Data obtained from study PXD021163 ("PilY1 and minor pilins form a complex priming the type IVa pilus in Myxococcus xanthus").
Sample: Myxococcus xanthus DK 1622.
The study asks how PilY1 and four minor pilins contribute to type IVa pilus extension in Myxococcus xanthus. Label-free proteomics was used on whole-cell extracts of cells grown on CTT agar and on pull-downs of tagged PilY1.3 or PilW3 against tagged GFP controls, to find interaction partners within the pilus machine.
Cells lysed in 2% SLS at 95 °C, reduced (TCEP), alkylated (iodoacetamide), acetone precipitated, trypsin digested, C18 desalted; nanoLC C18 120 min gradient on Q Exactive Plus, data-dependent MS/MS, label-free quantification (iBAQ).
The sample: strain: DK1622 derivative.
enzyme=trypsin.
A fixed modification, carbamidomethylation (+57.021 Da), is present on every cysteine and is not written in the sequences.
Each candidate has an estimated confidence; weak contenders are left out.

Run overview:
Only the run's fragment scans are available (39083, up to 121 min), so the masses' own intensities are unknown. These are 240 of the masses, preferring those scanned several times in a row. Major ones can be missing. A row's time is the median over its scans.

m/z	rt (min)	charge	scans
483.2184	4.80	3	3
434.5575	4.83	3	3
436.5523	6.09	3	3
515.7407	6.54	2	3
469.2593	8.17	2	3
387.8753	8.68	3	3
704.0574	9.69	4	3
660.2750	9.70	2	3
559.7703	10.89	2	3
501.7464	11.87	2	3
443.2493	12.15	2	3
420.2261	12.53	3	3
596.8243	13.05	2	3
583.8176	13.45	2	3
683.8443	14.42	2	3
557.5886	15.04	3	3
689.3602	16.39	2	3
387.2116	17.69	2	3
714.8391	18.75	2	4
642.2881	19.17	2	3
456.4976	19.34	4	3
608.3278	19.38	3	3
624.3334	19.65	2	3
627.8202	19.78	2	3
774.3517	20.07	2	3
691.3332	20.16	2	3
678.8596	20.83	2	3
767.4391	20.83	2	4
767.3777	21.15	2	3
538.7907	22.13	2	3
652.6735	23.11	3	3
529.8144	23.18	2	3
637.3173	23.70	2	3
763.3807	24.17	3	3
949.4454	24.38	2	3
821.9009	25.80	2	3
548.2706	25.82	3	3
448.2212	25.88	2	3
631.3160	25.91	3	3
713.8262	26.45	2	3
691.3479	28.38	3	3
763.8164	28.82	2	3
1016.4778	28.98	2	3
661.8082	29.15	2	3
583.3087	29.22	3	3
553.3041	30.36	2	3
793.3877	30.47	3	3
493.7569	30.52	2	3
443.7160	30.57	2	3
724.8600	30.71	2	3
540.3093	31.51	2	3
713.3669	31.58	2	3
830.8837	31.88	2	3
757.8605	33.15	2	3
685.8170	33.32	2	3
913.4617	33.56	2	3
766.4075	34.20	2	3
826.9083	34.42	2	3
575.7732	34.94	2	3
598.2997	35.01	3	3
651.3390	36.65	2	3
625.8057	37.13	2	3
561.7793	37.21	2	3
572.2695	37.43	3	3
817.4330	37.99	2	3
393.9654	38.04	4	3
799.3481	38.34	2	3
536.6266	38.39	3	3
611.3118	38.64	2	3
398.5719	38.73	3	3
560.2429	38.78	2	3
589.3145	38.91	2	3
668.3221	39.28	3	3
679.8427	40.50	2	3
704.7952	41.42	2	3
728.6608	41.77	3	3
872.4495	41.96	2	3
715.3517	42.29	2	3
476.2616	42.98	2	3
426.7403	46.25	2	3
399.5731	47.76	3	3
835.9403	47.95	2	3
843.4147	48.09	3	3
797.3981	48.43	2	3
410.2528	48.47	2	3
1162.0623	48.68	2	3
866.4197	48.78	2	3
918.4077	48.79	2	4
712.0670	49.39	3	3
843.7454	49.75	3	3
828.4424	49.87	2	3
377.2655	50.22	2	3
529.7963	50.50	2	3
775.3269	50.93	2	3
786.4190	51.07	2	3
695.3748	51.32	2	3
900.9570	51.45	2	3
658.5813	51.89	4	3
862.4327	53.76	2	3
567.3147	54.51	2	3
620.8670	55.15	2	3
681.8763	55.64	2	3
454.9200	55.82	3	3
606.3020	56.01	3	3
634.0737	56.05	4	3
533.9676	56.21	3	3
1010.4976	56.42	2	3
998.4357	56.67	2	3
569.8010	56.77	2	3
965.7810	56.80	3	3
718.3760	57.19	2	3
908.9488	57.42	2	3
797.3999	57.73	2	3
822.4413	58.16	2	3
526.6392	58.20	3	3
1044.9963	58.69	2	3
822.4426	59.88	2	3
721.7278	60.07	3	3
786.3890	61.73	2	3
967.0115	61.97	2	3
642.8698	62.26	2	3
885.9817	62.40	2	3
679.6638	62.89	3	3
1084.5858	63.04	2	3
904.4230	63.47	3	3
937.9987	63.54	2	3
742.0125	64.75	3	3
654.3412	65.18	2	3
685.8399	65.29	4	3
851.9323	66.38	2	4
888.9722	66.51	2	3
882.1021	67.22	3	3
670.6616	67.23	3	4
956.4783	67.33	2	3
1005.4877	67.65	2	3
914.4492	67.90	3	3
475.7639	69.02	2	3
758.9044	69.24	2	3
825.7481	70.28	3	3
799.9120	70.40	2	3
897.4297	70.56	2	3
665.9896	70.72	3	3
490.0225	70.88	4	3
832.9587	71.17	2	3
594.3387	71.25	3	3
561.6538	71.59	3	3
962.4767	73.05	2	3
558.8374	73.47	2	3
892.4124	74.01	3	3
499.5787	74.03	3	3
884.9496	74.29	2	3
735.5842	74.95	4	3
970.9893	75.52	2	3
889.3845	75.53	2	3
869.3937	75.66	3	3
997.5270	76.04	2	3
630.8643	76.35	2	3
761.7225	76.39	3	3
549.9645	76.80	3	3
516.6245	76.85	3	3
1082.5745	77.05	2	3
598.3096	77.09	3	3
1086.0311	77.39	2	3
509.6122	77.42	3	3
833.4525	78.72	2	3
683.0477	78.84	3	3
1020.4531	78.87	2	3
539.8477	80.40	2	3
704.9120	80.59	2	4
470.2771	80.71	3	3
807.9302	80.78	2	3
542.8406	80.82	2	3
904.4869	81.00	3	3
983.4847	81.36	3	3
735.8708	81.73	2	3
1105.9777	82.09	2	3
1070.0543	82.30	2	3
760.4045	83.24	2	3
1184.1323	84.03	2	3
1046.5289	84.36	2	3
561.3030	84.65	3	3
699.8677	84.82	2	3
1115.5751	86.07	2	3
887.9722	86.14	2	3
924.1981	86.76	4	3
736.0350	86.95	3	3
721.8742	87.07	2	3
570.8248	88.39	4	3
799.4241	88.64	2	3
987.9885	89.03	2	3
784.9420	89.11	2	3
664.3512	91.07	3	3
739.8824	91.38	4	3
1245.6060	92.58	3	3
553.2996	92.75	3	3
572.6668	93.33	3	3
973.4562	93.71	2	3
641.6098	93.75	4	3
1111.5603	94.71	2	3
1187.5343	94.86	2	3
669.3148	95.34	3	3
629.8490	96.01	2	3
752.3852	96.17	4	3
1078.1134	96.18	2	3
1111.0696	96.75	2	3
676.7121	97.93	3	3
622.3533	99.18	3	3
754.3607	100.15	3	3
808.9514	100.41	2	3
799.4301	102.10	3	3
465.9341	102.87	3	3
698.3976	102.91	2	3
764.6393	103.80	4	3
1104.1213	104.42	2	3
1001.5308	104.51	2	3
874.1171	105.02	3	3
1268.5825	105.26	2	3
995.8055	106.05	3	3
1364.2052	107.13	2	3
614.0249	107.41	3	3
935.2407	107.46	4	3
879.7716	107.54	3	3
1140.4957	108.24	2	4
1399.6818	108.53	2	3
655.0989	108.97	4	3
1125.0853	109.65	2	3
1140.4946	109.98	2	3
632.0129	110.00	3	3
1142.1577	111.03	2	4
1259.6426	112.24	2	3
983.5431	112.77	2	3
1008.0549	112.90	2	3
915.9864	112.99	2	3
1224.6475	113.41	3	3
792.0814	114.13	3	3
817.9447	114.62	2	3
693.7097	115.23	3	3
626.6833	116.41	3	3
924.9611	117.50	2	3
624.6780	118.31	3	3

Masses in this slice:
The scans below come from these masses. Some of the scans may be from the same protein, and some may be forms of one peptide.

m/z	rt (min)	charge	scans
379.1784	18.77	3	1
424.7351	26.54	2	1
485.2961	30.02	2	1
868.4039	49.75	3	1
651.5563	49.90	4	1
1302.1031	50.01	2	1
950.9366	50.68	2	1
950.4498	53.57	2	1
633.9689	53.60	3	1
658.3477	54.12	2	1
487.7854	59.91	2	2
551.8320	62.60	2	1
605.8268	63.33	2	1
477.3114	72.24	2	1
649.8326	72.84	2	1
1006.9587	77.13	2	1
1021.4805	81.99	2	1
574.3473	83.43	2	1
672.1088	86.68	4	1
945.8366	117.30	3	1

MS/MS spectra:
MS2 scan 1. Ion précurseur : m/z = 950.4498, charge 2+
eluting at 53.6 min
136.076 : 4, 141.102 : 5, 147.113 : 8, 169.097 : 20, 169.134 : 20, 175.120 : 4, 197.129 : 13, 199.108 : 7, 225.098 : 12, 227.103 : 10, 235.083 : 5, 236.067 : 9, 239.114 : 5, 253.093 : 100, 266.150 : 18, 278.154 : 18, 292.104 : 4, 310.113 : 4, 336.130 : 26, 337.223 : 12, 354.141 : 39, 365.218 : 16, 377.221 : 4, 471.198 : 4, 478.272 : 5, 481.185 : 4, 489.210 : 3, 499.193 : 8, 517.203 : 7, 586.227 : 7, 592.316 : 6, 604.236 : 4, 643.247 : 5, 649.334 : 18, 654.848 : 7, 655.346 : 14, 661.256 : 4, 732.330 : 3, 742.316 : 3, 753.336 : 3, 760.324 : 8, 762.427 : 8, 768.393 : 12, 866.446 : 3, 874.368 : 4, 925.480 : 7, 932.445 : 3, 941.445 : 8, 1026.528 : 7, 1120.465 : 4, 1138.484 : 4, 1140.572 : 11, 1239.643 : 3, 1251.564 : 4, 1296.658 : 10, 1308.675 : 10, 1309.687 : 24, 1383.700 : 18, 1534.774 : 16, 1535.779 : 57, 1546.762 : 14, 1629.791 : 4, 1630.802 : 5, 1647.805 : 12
Leading candidate: DHTYSGVNTYLGNTVMK (0.99)
Protein: Cephalosporin hydroxylase family protein (MXAN_4410, Q1D442)
Identified fragments:
136.076,imm. Y
147.113,y1
225.098,a2
235.083,b2-H2O
239.114,internal HT
253.093,b2
278.154,y2
336.130,b3-H2O
354.141,b3
377.221,y3
478.272,y4
489.210,a4
499.193,b4-H2O
517.203,b4
586.227,b5-H2O
592.316,y5
604.236,b5
643.247,b6-H2O
649.334,y6
661.256,b6
732.330,a7
742.316,b7-H2O
753.336,b14-H2O++
760.324,b7
874.368,b8
925.480,y8
941.445,precursor-H2O++
1026.528,y9
1120.465,b10-H2O
1138.484,b10
1140.572,y10
1239.643,y11
1251.564,b11
1296.658,y12
1383.700,y13
1546.762,y14
1629.791,y15-H2O
1630.802,y15-H2O isotope
1647.805,y15

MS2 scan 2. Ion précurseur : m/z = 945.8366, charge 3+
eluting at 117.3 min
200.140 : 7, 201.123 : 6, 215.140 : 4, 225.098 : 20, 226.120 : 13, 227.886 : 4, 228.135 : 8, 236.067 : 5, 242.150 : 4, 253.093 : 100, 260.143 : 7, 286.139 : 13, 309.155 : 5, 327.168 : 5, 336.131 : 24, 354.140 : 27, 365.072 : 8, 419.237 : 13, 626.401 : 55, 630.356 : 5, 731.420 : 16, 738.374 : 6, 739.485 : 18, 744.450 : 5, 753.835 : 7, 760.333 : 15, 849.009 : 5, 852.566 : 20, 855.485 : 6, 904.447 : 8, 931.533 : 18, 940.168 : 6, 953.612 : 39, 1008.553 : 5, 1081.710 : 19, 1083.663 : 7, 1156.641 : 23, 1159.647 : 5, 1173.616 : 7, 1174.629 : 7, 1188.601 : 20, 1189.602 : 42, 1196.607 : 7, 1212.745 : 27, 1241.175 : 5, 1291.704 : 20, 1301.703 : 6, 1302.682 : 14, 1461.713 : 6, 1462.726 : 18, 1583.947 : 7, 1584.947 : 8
Leading candidate: DHTYSGVNTYLGNTVMKTLLPLLQR with an M+1 precursor (0.99)
Protein: Cephalosporin hydroxylase family protein (MXAN_4410, Q1D442)
Identified fragments:
201.123,internal TV
215.140,internal TL
225.098,a2
242.150,internal LQ
253.093,b2
260.143,internal MK
336.131,b3-H2O
354.140,b3
626.401,y5
739.485,y6
753.835,b14-NH3++
760.333,b7
849.009,y15++
852.566,y7
953.612,y8
1081.710,y9
1159.647,y21++
1212.745,y10
1241.175,y22++
1291.704,y23++
1583.947,y14
1584.947,y14 isotope

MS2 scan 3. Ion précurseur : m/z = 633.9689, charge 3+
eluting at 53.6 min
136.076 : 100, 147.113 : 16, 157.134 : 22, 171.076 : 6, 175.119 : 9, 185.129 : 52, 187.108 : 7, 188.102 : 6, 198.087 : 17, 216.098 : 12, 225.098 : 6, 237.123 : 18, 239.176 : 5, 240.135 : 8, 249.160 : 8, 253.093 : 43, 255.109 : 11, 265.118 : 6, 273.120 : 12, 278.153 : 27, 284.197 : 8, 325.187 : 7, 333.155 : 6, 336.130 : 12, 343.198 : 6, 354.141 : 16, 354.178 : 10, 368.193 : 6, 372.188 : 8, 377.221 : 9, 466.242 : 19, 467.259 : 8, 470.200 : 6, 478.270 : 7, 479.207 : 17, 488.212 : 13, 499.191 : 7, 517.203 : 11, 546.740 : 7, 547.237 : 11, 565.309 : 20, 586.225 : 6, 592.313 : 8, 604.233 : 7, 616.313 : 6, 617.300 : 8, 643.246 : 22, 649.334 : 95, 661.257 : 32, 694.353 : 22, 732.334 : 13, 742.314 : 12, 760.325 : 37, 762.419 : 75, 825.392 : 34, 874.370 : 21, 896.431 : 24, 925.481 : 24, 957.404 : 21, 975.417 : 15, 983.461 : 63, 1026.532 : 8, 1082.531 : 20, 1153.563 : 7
Same neutral mass as scan 1, at another charge and at about the same time. Recurring here: scan 1's y1, y2, y3, y4, y5, y6, y8 and y9.
Leading candidate: DHTYSGVNTYLGNTVMK (0.99)
Protein: Cephalosporin hydroxylase family protein (MXAN_4410, Q1D442)
Identified fragments:
136.076,imm. Y
147.113,y1
188.102,internal NT-CO
198.087,internal NT-H2O
216.098,internal NT
225.098,a2
237.123,internal TY-CO
253.093,b2
255.109,internal GNT-H2O
265.118,internal TY
273.120,internal GNT
278.153,y2
336.130,b3-H2O
354.141,b3
372.188,internal GVNT
377.221,y3
478.270,y4
479.207,b9-H2O++
488.212,b9++
499.191,b4-H2O
517.203,b4
586.225,b5-H2O
592.313,y5
604.233,b5
643.246,b6-H2O
649.334,y6
661.257,b6
732.334,a7
742.314,b7-H2O
760.325,b7
762.419,y7
874.370,b8
925.481,y8
957.404,b9-H2O
975.417,b9
1026.532,y9
Probably co-isolated: LAVSAMEVGAYR (2+, m/z 633.83): y1 175.119, b2 185.129, b3 284.197, y4 466.242, y5 565.309, y6 694.353, y7 825.392, y8 896.431, y9 983.461, y10 1082.531, y11 1153.563

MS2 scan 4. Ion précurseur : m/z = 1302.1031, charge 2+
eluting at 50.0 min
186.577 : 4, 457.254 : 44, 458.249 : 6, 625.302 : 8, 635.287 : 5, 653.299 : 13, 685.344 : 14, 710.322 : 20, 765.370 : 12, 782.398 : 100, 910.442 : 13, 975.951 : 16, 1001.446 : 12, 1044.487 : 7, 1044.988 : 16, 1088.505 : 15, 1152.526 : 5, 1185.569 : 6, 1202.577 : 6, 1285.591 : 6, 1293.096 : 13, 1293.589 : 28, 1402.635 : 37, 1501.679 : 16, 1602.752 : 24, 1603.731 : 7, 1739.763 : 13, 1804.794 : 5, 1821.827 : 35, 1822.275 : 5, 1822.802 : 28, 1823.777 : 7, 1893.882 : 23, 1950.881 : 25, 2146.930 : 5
Leading candidate: WLESHGPGHTVGCFQQPPMPGGAR (0.99)
Protein: Cephalosporin hydroxylase family protein (MXAN_4410, Q1D442)
Identified fragments:
457.254,y5
635.287,b5-H2O
653.299,b5
685.344,y7
710.322,b6
765.370,y8-NH3
782.398,y8
910.442,y9
975.951,y19++
1001.446,b9
1044.487,y20++
1044.988,y20++ isotope
1152.526,y22++
1185.569,y11
1293.096,precursor-H2O++
1293.589,precursor-NH3++
1402.635,y13
1501.679,y14
1602.752,y15
1804.794,b16-NH3
1821.827,b16
1893.882,y18
1950.881,y19
2146.930,b19

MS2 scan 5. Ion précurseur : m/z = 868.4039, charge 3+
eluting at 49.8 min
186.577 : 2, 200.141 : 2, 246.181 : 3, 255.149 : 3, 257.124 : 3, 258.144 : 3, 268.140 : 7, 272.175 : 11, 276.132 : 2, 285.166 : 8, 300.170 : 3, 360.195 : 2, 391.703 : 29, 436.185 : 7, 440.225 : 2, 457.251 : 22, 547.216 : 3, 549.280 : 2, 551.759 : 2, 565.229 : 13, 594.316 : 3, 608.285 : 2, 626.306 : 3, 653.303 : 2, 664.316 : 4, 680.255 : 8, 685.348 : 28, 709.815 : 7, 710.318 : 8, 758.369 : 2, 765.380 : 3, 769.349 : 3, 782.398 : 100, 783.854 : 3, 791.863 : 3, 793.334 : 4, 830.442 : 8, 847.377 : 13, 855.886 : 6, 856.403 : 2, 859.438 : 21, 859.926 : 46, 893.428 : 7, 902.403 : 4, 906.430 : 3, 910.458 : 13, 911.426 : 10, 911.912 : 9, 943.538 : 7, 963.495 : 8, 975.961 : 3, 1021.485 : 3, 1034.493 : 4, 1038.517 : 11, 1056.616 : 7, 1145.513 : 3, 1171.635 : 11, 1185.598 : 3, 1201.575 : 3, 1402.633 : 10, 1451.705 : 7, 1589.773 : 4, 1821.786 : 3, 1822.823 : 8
Same neutral mass as scan 4, in a different charge state and at about the same time. Shared peaks include scan 4's b5, b6, y5, y7, y8, y9, y13 and y19++.
Leading candidate: WLESHGPGHTVGCFQQPPMPGGAR (0.99)
Protein: Cephalosporin hydroxylase family protein (MXAN_4410, Q1D442)
Identified fragments:
257.124,internal QQ
258.144,internal TVG
272.175,a2
285.166,y3-H2O
300.170,b2
360.195,y4
391.703,y8++
440.225,y5-NH3
457.251,y5
549.280,internal PGHTVG
551.759,b10++
653.303,b5
685.348,y7
709.815,b13++
710.318,b6
765.380,y8-NH3
782.398,y8
847.377,b15++
893.428,y9-NH3
902.403,b16-H2O++
910.458,y9
911.426,b16++
975.961,y19++
1021.485,y10-NH3
1038.517,y10
1185.598,y11
1201.575,b11
1402.633,y13
1821.786,b16

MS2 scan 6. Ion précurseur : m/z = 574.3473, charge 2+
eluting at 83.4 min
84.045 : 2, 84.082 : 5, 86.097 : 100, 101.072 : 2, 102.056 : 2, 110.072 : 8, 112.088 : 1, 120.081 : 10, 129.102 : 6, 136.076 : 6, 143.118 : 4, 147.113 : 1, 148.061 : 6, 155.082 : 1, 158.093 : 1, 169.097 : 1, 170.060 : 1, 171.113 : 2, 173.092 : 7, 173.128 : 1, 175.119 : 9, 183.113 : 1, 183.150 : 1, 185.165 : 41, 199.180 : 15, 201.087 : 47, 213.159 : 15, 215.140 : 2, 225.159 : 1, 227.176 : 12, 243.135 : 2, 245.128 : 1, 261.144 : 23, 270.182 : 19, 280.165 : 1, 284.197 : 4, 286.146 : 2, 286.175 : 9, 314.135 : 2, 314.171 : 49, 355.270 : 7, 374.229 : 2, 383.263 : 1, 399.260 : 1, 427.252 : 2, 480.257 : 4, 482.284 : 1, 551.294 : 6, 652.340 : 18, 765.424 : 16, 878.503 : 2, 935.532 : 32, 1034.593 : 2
Leading candidate: LVGLLTAAFSR (0.99)
Protein: Peptidase, S1C (Protease Do) subfamily (MXAN_0296, Q1DFJ7)
Identified fragments:
86.097,imm. L/I
112.088,imm. R-NH3
120.081,imm. F
143.118,internal GL-CO
155.082,internal TA-H2O
158.093,y1-NH3
171.113,internal GL
173.092,internal TA
175.119,y1
185.165,a2
199.180,internal LL-CO
213.159,b2
215.140,internal LT
227.176,internal LL
245.128,y2-NH3
270.182,b3
284.197,internal GLL
286.175,internal LTA
355.270,a4
383.263,b4
399.260,internal LLTA
480.257,y4
551.294,y5
652.340,y6
765.424,y7
878.503,y8
935.532,y9
1034.593,y10

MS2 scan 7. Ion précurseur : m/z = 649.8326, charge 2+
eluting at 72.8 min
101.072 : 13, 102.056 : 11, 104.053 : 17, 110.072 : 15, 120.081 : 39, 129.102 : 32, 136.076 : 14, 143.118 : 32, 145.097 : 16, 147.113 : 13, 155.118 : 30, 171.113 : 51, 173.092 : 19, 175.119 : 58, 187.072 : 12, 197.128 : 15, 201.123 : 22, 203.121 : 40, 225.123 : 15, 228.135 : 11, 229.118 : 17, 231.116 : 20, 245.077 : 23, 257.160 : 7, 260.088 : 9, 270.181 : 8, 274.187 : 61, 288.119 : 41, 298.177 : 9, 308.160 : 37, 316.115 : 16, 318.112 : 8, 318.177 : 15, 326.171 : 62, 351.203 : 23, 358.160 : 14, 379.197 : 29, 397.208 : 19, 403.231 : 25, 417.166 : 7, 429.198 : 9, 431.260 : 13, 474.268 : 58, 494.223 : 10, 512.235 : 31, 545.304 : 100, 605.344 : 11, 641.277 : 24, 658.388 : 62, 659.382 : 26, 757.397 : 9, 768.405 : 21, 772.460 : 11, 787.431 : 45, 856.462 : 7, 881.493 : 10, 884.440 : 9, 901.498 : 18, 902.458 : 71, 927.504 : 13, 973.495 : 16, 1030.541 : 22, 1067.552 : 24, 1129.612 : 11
Leading candidate: [Gln->pyro-Glu]-QLTADELAAEVR (0.99)
Protein: GatB/Yqey domain protein (MXAN_5202, Q1D1W8)
Identified fragments:
101.072,imm. Q
102.056,imm. E
145.097,internal TA-CO
173.092,internal TA
175.119,y1
187.072,internal AD
197.128,a2
201.123,internal EV-CO
225.123,b2
229.118,internal EV
245.077,internal DE
257.160,y2-NH3
274.187,y2
288.119,internal TAD
298.177,a3
308.160,b3-H2O
316.115,internal ADE
326.171,b3
358.160,internal DEL
379.197,b4-H2O
397.208,b4
403.231,y3
429.198,internal ADEL
474.268,y4
494.223,b5-H2O
512.235,b5
545.304,y5
641.277,b6
658.388,y6
787.431,y7
884.440,y8-H2O
902.458,y8
973.495,y9
Probably co-isolated: VAVEEILDIGNK (2+, m/z 650.36): y1 147.113, b2 171.113, b3 270.181, y3 318.177, y4 431.260, y7 772.460, y8 901.498, y9 1030.541, y10 1129.612

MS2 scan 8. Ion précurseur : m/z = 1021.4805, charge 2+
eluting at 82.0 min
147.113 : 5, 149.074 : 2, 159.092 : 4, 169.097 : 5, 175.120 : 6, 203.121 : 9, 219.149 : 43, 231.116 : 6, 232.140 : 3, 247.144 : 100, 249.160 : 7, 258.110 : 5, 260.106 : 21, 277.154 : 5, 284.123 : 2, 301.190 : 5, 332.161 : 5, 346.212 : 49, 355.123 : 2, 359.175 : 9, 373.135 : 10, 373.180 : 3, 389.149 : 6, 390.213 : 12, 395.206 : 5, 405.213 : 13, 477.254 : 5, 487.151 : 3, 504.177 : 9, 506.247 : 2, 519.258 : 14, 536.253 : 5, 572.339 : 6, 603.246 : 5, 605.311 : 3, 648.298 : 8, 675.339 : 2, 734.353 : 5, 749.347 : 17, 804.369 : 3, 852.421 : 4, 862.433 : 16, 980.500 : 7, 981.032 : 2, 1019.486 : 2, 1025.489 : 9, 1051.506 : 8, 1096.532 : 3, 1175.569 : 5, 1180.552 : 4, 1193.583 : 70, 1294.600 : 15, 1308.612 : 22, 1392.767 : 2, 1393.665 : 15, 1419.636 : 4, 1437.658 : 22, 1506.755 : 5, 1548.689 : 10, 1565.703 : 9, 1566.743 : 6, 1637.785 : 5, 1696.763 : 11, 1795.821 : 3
Leading candidate: VFVMQEDPAYLTEEGWK (0.99)
Protein: Lipoprotein (MXAN_4984, Q1D2I3)
Identified fragments:
147.113,y1
159.092,imm. W
169.097,internal PA
203.121,internal VM-CO
219.149,a2
231.116,internal VM
247.144,b2
258.110,internal QE
260.106,internal MQ
284.123,internal DPA
332.161,internal PAY
346.212,b3
355.123,internal QED-H2O
359.175,internal VMQ
373.135,internal QED
389.149,internal MQE
390.213,y3
477.254,b4
504.177,internal MQED
519.258,y4
605.311,b5
648.298,y5
675.339,internal PAYLTE
734.353,b6
749.347,y6
862.433,y7
1025.489,y8
1096.532,y9
1175.569,y10-H2O
1193.583,y10
1308.612,y11
1419.636,y12-H2O
1437.658,y12
1548.689,y13-NH3
1565.703,y13
1696.763,y14
1795.821,y15
Probably co-isolated: YIQMLVNEAQSLQEYGR (2+, m/z 1021.50): y1 175.120, y2 232.140, b2 277.154, y3 395.206, b3 405.213, b4 536.253, y7 852.421, y10 1180.552, y11 1294.600, y12 1393.665, y13 1506.755

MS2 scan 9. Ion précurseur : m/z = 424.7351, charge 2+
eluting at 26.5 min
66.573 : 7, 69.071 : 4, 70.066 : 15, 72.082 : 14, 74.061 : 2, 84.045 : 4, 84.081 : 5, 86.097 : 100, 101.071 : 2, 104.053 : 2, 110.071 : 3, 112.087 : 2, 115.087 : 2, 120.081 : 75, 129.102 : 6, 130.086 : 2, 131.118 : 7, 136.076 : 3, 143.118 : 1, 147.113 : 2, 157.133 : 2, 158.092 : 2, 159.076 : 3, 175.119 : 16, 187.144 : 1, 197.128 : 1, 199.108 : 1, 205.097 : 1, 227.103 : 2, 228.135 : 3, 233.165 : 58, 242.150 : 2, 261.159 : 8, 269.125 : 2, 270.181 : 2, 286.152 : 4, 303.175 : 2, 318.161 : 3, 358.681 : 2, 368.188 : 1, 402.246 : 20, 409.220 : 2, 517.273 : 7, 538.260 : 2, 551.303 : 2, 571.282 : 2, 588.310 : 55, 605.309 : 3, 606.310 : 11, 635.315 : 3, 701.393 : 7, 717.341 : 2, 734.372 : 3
Leading candidate: FIADVQR (0.99)
Protein: Cephalosporin hydroxylase family protein (MXAN_4410, Q1D442)
Identified fragments:
72.082,imm. V
84.045,imm. Q-NH3
86.097,imm. L/I
101.071,imm. Q
112.087,imm. R-NH3
120.081,imm. F
158.092,y1-NH3
175.119,y1
228.135,internal VQ
233.165,a2
261.159,b2
286.152,y2-NH3
303.175,y2
402.246,y3
517.273,y4
571.282,y5-NH3
588.310,y5
701.393,y6

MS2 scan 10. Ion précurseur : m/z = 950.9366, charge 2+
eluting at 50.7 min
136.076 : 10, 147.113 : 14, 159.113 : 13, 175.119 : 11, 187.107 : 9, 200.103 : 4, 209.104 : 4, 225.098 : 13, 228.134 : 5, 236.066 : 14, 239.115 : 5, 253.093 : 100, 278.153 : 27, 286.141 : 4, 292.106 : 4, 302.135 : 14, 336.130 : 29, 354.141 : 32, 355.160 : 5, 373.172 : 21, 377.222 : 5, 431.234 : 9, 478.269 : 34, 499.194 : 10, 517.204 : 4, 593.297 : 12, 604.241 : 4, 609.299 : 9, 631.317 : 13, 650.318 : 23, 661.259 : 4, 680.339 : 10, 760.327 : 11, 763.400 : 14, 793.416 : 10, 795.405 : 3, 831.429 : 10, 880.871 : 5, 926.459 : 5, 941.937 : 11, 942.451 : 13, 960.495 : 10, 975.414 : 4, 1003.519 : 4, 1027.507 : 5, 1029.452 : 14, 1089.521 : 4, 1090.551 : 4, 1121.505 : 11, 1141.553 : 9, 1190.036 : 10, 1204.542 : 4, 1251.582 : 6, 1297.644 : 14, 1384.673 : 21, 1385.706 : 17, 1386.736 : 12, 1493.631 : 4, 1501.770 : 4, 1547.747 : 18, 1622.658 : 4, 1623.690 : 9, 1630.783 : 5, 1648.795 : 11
Against scan 1, the neutral mass is about 0.97 Da heavier. Recurring here: scan 1's b4, b5, b6, b7, y1, y2, y3 and y4. Moved by the same mass: scan 1's y5 to 593.297, y6 to 650.318, y8 to 926.459, y9 to 1027.507, y10 to 1141.553.
Leading candidate: DHTYSGVNTYLGN[Deamidated]TVMK (0.99)
Protein: Cephalosporin hydroxylase family protein (MXAN_4410, Q1D442)
Identified fragments:
136.076,imm. Y
147.113,y1
225.098,a2
239.115,internal HT
253.093,b2
278.153,y2
286.141,internal LGN[Deamidated]
336.130,b3-H2O
354.141,b3
373.172,internal GN[Deamidated]TV
377.222,y3
478.269,y4
499.194,b4-H2O
517.204,b4
593.297,y5
604.241,b5
650.318,y6
661.259,b6
760.327,b7
763.400,y7
926.459,y8
941.937,precursor-H2O++
975.414,b9
1027.507,y9
1141.553,y10
1297.644,y12
1384.673,y13
1547.747,y14
1630.783,y15-H2O
1648.795,y15

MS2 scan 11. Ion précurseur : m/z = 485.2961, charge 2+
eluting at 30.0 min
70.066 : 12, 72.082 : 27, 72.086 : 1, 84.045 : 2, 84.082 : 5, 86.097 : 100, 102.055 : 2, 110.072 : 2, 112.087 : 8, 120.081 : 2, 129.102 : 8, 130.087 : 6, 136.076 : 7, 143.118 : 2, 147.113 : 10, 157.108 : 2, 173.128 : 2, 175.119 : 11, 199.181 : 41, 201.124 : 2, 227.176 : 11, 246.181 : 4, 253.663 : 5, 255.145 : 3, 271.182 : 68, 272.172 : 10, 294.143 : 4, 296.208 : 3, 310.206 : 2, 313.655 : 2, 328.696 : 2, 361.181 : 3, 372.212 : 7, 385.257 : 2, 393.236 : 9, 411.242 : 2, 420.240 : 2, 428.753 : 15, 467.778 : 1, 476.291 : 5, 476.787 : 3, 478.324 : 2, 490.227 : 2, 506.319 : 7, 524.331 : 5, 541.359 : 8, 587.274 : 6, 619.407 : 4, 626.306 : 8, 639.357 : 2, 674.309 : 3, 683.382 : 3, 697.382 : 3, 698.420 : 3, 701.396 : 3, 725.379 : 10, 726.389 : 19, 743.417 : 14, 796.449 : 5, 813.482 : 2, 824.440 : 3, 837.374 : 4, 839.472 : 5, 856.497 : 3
Leading candidate: LLSDLRPR (0.99)
Protein: Cephalosporin hydroxylase family protein (MXAN_4410, Q1D442)
Identified fragments:
70.066,imm. P
86.097,imm. L/I
112.087,imm. R-NH3
157.108,y1-H2O
173.128,internal LS-CO
175.119,y1
199.181,a2
201.124,internal LS
227.176,b2
255.145,y2-NH3
271.182,y4++
272.172,y2
328.696,y5++
372.212,y6++
411.242,y3-NH3
420.240,y7-NH3++
428.753,y7++
476.291,precursor-H2O++
476.787,precursor-NH3++
524.331,y4-NH3
541.359,y4
639.357,y5-NH3
698.420,b6
726.389,y6-NH3
743.417,y6
839.472,y7-NH3
856.497,y7
Probably co-isolated: RVHLLYSPEGER (3+, m/z 485.93): y3 361.181, b3 393.236, y4 490.227, b4 506.319, y5 587.274, b5 619.407, y6 674.309, y7 837.374

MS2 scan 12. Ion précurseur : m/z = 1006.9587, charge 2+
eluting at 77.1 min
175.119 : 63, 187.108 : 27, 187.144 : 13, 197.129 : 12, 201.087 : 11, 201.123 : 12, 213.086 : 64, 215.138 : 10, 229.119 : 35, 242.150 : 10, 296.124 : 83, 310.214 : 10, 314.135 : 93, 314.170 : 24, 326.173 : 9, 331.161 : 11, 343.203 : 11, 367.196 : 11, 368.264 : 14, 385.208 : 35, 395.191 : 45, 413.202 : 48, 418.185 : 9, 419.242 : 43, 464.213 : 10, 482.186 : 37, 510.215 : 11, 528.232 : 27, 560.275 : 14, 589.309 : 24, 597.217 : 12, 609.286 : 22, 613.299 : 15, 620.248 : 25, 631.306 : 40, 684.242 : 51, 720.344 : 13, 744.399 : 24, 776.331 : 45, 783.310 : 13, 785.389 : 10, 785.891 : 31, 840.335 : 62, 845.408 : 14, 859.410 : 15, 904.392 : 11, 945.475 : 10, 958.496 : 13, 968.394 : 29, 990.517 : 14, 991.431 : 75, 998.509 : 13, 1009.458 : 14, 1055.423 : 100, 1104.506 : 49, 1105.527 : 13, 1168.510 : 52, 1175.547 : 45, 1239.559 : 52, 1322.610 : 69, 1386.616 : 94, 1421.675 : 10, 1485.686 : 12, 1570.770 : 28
Leading candidate: DVPDTVFALSQGVSDCM[Oxidation]R (0.99)
Protein: Cephalosporin hydroxylase family protein (MXAN_4410, Q1D442)
Identified fragments:
175.119,y1
187.108,a2
296.124,internal PDT-H2O
314.135,internal PDT
413.202,internal VPDT
418.185,y3-CH4SO
482.186,y3
510.215,b5-H2O
528.232,b5
560.275,internal PDTVF
597.217,y4
609.286,b6-H2O
620.248,y5-CH4SO
631.306,internal PDTVFA
684.242,y5
783.310,y6
840.335,y7
845.408,b8
904.392,y8-CH4SO
958.496,b9
968.394,y8
991.431,y9-CH4SO
1055.423,y9
1104.506,y10-CH4SO
1168.510,y10
1175.547,y11-CH4SO
1239.559,y11
1322.610,y12-CH4SO
1386.616,y12
1485.686,y13

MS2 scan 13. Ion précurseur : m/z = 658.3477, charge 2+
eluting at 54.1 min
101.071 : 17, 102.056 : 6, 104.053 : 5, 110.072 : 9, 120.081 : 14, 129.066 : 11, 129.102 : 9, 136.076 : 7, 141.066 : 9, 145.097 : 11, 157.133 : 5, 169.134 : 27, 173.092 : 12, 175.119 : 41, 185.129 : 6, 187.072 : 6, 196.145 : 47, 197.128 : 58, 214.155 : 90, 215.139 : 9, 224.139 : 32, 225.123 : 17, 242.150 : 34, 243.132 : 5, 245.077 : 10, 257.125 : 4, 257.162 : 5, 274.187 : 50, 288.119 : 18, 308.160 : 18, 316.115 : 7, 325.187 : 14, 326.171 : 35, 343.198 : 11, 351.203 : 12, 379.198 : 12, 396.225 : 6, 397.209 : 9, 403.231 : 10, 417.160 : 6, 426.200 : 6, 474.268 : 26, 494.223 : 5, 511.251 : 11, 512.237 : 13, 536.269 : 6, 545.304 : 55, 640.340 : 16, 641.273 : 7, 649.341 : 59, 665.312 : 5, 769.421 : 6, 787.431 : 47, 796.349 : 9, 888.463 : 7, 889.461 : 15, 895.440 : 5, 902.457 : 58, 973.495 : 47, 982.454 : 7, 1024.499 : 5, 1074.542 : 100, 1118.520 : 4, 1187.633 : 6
Relative to scan 7, the neutral mass is about 17.03 Da heavier. The peaks in common include that scan's y1, y2, y3, y4, y5, y7, y8 and y9. Shifted by that mass: that scan's b2 to 242.150, b3 to 343.198.
Leading candidate: QLTADELAAEVR (0.99)
Protein: GatB/Yqey domain protein (MXAN_5202, Q1D1W8)
Identified fragments:
101.071,a1
102.056,imm. E
145.097,internal TA-CO
157.133,internal LA-CO
173.092,internal TA
175.119,y1
185.129,internal LA
187.072,internal AD
197.128,internal LT-H2O
214.155,a2
215.139,internal LT
224.139,b2-H2O
225.123,b2-NH3
242.150,b2
243.132,internal EL
245.077,internal DE
257.162,y2-NH3
274.187,y2
288.119,internal TAD
316.115,internal ADE
325.187,b3-H2O
326.171,b3-NH3
343.198,b3
396.225,b4-H2O
397.209,b4-NH3
403.231,y3
417.160,internal TADE
474.268,y4
511.251,b5-H2O
512.237,b5-NH3
545.304,y5
641.273,b6-NH3
649.341,precursor-H2O++
769.421,y7-H2O
787.431,y7
902.457,y8
973.495,y9
1024.499,b10-H2O
1074.542,y10
1187.633,y11

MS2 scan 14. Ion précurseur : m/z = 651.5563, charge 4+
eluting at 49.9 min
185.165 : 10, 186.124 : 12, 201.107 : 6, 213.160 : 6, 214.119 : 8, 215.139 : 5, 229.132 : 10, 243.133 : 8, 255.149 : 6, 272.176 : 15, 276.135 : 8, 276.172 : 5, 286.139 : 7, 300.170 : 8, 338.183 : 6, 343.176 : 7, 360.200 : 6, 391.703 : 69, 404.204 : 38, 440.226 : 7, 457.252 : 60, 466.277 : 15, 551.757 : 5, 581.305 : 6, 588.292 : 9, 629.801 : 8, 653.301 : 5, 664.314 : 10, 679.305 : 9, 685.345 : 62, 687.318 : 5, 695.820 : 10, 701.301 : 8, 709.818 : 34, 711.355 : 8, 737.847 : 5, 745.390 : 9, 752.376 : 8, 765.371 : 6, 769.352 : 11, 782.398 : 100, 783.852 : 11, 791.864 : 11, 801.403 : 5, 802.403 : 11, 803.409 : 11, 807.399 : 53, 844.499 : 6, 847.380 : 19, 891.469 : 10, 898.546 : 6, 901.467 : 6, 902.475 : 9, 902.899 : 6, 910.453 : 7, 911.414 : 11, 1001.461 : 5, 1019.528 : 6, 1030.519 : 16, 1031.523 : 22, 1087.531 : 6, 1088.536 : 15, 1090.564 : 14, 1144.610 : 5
The same neutral mass as scan 4, in a different charge state and at about the same time. Recurring here: scan 4's b5, b9, y5, y7, y8 and y9.
Leading candidate: WLESHGPGHTVGCFQQPPMPGGAR (0.99)
Protein: Cephalosporin hydroxylase family protein (MXAN_4410, Q1D442)
Identified fragments:
215.139,internal LE-CO
229.132,y5++
243.133,internal LE
272.176,a2
276.135,internal FQ
286.139,y6-NH3++
300.170,b2
338.183,internal HTV
343.176,y7++
360.200,y4
391.703,y8++
440.226,y5-NH3
457.252,y5
551.757,b10++
588.292,y6
629.801,b12++
653.301,b5
685.345,y7
709.818,b13++
765.371,y8-NH3
782.398,y8
847.380,b15++
902.899,b16-NH3++
910.453,y9
911.414,b16++
1001.461,b9

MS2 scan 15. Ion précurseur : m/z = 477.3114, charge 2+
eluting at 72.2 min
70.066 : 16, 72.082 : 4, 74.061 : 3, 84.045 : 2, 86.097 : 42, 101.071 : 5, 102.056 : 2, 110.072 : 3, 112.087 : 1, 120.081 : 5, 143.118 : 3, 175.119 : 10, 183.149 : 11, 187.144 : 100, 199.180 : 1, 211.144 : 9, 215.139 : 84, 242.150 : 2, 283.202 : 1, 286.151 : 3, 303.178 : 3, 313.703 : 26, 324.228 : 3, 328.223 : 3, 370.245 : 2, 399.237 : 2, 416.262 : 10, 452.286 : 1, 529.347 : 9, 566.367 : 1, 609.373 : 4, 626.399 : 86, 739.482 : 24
Leading candidate: TLLPLLQR (0.99)
Protein: Cephalosporin hydroxylase family protein (MXAN_4410, Q1D442)
Identified fragments:
70.066,imm. P
74.061,a1
84.045,imm. Q-NH3
86.097,imm. L/I
101.071,imm. Q
112.087,imm. R-NH3
175.119,y1
183.149,internal LP-CO
187.144,a2
211.144,internal LP
215.139,b2
242.150,internal LQ
286.151,y2-NH3
303.178,y2
313.703,y5++
324.228,internal LLP
328.223,b3
370.245,y6++
399.237,y3-NH3
416.262,y3
452.286,internal PLLQ
529.347,y4
609.373,y5-NH3
626.399,y5
739.482,y6

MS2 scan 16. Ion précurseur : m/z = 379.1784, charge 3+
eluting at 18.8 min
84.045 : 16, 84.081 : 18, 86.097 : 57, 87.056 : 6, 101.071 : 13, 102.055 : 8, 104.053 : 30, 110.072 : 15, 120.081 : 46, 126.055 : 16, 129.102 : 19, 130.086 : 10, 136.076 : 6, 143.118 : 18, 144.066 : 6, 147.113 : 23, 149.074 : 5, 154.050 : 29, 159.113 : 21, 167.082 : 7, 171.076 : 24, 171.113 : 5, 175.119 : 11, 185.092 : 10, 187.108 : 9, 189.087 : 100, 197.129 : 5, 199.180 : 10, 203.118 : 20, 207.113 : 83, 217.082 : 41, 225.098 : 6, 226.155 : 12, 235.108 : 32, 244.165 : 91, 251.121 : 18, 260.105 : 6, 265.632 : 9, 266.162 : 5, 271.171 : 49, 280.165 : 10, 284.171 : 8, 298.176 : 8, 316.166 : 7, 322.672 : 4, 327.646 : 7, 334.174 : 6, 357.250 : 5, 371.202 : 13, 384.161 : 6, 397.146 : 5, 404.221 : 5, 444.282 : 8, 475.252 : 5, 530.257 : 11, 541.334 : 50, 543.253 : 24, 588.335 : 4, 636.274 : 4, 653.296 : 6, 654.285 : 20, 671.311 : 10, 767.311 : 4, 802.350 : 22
Leading candidate: VSFMQGDSHK (0.99)
Protein: Cephalosporin hydroxylase family protein (MXAN_4410, Q1D442)
Identified fragments:
84.045,imm. Q-NH3
84.081,imm. K-NH3
101.071,imm. Q
104.053,imm. M
110.072,imm. H
120.081,imm. F
129.102,y1-H2O
130.086,y1-NH3
147.113,y1
159.113,a2
187.108,b2
235.108,y4-NH3++
266.162,y2-H2O
284.171,y2
316.166,b3-H2O
327.646,y6-NH3++
334.174,b3
371.202,y3
397.146,internal GDSH
543.253,y5
653.296,y6-H2O
654.285,y6-NH3
671.311,y6
802.350,y7

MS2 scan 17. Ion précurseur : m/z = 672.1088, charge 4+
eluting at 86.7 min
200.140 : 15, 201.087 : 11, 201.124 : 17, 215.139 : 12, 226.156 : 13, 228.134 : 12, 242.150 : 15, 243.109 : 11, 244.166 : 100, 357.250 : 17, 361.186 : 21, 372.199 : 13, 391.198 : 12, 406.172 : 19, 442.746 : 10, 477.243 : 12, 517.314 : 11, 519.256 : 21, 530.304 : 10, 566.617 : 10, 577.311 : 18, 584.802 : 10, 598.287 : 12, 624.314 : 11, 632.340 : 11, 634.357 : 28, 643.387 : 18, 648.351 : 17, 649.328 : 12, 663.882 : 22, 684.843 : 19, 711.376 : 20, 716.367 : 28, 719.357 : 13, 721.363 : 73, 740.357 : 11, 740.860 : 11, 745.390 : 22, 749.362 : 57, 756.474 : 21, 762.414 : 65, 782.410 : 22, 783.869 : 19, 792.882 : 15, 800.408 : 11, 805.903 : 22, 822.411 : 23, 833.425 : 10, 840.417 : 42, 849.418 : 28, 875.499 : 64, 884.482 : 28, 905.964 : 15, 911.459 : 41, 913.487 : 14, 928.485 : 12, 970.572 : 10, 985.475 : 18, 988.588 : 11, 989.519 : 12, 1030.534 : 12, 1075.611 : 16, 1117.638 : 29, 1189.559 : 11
Leading candidate: TGGRPELAEKEEAEISILQNYLPK (0.99)
Protein: GatB/Yqey domain protein (MXAN_5202, Q1D1W8)
Identified fragments:
201.087,internal AE
201.124,internal IS
226.156,y2-H2O
242.150,internal LQ
243.109,internal QN
244.166,y2
357.250,y3
372.199,b4
391.198,internal NYL
406.172,internal QNY
519.256,internal LQNY
566.617,b16+++
584.802,b11++
634.357,y5
649.328,b12++
684.843,b13++
711.376,b7
740.357,b14-H2O++
740.860,b14-H2O++ isotope
745.390,y6-NH3
749.362,b14++
762.414,y6
782.410,b8
805.903,b15++
840.417,b16-H2O++
849.418,b16++
875.499,y7
905.964,b17++
911.459,b9
988.588,y8
1075.611,y9
Probably co-isolated: ITDSLAAGVGFYTPFGASSR (3+, m/z 673.01): b2 215.139, y5 477.243, y6 624.314, y7 721.363, y8 822.411, y9 985.475, y11 1189.559

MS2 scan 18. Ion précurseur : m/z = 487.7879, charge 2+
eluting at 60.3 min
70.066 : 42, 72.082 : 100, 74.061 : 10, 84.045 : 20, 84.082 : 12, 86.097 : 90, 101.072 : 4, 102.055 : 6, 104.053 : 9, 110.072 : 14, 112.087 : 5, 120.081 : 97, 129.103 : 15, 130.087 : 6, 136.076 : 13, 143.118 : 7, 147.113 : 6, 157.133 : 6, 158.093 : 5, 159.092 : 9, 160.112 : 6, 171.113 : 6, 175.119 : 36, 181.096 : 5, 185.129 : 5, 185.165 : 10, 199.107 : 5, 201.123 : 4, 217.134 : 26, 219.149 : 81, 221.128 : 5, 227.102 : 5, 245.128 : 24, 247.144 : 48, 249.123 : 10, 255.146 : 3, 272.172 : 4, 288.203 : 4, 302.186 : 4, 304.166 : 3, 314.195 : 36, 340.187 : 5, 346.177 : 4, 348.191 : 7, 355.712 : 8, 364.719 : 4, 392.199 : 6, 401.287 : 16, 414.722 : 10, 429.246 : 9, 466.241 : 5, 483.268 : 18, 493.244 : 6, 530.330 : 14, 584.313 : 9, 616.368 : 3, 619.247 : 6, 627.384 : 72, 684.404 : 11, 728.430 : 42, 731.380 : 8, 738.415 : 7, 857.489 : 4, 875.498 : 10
Leading candidate: VFTPELLR (0.99)
Protein: Cephalosporin hydroxylase family protein (MXAN_4410, Q1D442)
Identified fragments:
70.066,imm. P
72.082,imm. V
74.061,imm. T
84.045,imm. E-H2O
86.097,imm. L/I
102.055,imm. E
112.087,imm. R-NH3
120.081,imm. F
158.093,y1-NH3
171.113,internal TP-CO
175.119,y1
181.096,internal TP-H2O
199.107,internal TP
219.149,a2
221.128,internal FT-CO
227.102,internal PE
247.144,b2
249.123,internal FT
288.203,y2
314.195,y5++
340.187,internal PEL
346.177,internal FTP
348.191,b3
355.712,y6-H2O++
364.719,y6++
401.287,y3
429.246,y7-H2O++
530.330,y4
627.384,y5
728.430,y6
857.489,y7-H2O
875.498,y7

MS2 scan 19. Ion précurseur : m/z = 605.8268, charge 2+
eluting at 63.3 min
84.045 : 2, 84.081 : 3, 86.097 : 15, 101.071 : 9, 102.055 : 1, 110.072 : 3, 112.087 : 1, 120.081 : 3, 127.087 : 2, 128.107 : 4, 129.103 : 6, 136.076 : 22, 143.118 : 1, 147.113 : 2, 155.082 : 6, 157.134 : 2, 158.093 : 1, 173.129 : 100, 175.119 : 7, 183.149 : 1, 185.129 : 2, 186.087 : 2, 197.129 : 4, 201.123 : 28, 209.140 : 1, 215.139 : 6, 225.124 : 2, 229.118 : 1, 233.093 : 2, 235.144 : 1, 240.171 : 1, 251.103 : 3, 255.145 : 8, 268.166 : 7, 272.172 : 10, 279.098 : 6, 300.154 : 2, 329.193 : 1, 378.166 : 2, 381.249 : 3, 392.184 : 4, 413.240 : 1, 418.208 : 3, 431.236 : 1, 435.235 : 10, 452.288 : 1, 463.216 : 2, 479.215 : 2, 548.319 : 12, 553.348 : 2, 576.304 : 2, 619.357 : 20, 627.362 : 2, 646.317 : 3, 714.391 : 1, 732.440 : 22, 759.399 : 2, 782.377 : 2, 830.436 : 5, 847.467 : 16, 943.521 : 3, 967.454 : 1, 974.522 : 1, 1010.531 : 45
Leading candidate: TVYDLALYPR (0.99)
Protein: Cephalosporin hydroxylase family protein (MXAN_4410, Q1D442)
Identified fragments:
86.097,imm. L/I
112.087,imm. R-NH3
136.076,imm. Y
157.134,internal LA-CO
158.093,y1-NH3
173.129,a2
175.119,y1
185.129,internal LA
201.123,b2
229.118,internal DL
251.103,internal YD-CO
255.145,y2-NH3
272.172,y2
279.098,internal YD
300.154,internal DLA
378.166,internal VYD
392.184,internal YDL
413.240,internal DLAL
418.208,y3-NH3
435.235,y3
463.216,internal YDLA
479.215,b4
548.319,y4
619.357,y5
732.440,y6
830.436,y7-NH3
847.467,y7
1010.531,y8

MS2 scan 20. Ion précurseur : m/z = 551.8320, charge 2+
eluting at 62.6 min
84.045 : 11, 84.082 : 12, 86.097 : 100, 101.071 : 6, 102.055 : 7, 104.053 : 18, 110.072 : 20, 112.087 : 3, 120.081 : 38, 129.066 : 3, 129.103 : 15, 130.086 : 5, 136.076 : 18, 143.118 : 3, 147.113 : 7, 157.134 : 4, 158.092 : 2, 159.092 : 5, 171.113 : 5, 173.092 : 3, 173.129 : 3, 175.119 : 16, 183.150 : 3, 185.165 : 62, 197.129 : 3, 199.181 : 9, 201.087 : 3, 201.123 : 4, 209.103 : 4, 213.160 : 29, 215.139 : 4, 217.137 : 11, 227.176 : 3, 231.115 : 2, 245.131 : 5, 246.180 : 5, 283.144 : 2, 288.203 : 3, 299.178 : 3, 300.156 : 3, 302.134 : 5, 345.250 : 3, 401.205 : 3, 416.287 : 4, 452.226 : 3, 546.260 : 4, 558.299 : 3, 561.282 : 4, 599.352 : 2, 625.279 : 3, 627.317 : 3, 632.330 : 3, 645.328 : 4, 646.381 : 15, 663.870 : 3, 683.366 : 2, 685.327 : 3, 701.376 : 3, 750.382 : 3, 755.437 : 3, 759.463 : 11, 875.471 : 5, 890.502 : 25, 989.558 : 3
Leading candidate: LVMLTEAVVK (0.99)
Protein: Lipoprotein (MXAN_4984, Q1D2I3)
Identified fragments:
84.045,imm. E-H2O
84.082,imm. K-NH3
86.097,imm. L/I
102.055,imm. E
104.053,imm. M
129.103,y1-H2O
130.086,y1-NH3
143.118,internal AV-CO
147.113,y1
171.113,internal AV
173.092,internal EA-CO
185.165,a2
197.129,internal LT-H2O
201.087,internal EA
213.160,b2
215.139,internal LT
217.137,internal ML-CO
231.115,internal VM
245.131,internal ML
246.180,y2
300.156,internal EAV
302.134,internal TEA
345.250,y3
401.205,internal TEAV
416.287,y4
646.381,y6
759.463,y7
890.502,y8

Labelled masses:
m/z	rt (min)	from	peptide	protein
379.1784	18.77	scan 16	VSFMQGDSHK	Cephalosporin hydroxylase family protein (Q1D442)
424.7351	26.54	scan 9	FIADVQR	Cephalosporin hydroxylase family protein (Q1D442)
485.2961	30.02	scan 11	LLSDLRPR	Cephalosporin hydroxylase family protein (Q1D442)
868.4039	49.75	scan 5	WLESHGPGHTVGCFQQPPMPGGAR	Cephalosporin hydroxylase family protein (Q1D442)
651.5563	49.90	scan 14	WLESHGPGHTVGCFQQPPMPGGAR	Cephalosporin hydroxylase family protein (Q1D442)
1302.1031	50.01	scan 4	WLESHGPGHTVGCFQQPPMPGGAR	Cephalosporin hydroxylase family protein (Q1D442)
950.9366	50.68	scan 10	DHTYSGVNTYLGN[Deamidated]TVMK	Cephalosporin hydroxylase family protein (Q1D442)
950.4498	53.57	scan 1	DHTYSGVNTYLGNTVMK	Cephalosporin hydroxylase family protein (Q1D442)
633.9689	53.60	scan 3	DHTYSGVNTYLGNTVMK	Cephalosporin hydroxylase family protein (Q1D442)
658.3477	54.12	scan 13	QLTADELAAEVR	GatB/Yqey domain protein (Q1D1W8)
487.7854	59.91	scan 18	VFTPELLR	Cephalosporin hydroxylase family protein (Q1D442)
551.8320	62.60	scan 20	LVMLTEAVVK	Lipoprotein (Q1D2I3)
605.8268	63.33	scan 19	TVYDLALYPR	Cephalosporin hydroxylase family protein (Q1D442)
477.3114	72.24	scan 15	TLLPLLQR	Cephalosporin hydroxylase family protein (Q1D442)
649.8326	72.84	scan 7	[Gln->pyro-Glu]-QLTADELAAEVR	GatB/Yqey domain protein (Q1D1W8)
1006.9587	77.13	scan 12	DVPDTVFALSQGVSDCM[Oxidation]R	Cephalosporin hydroxylase family protein (Q1D442)
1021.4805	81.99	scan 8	VFVMQEDPAYLTEEGWK	Lipoprotein (Q1D2I3)
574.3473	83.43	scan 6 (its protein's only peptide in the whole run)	LVGLLTAAFSR	Peptidase, S1C (Protease Do) subfamily (Q1DFJ7) (rests on one peptide)
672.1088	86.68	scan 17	TGGRPELAEKEEAEISILQNYLPK	GatB/Yqey domain protein (Q1D1W8)
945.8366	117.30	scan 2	DHTYSGVNTYLGNTVMKTLLPLLQR with an M+1 precursor	Cephalosporin hydroxylase family protein (Q1D442)

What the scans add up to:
- Scans 1, 2, 3, 4, 5, 9, 10, 11, 12, 14, 15, 16, 18 and 19: 10 peptides of Cephalosporin hydroxylase family protein (MXAN_4410, Q1D442). These scans cover residues 16-39, 47-78, 123-140, 149-166, 210-219 and 223-230 of its 320 residues.
- Scans 7, 13 and 17: 2 peptides of GatB/Yqey domain protein (MXAN_5202, Q1D1W8). These scans cover residues 94-129 of its 175 residues.
- Scans 8 and 20: 2 peptides of Lipoprotein (MXAN_4984, Q1D2I3). These scans cover residues 206-215 and 417-433 of its 472 residues.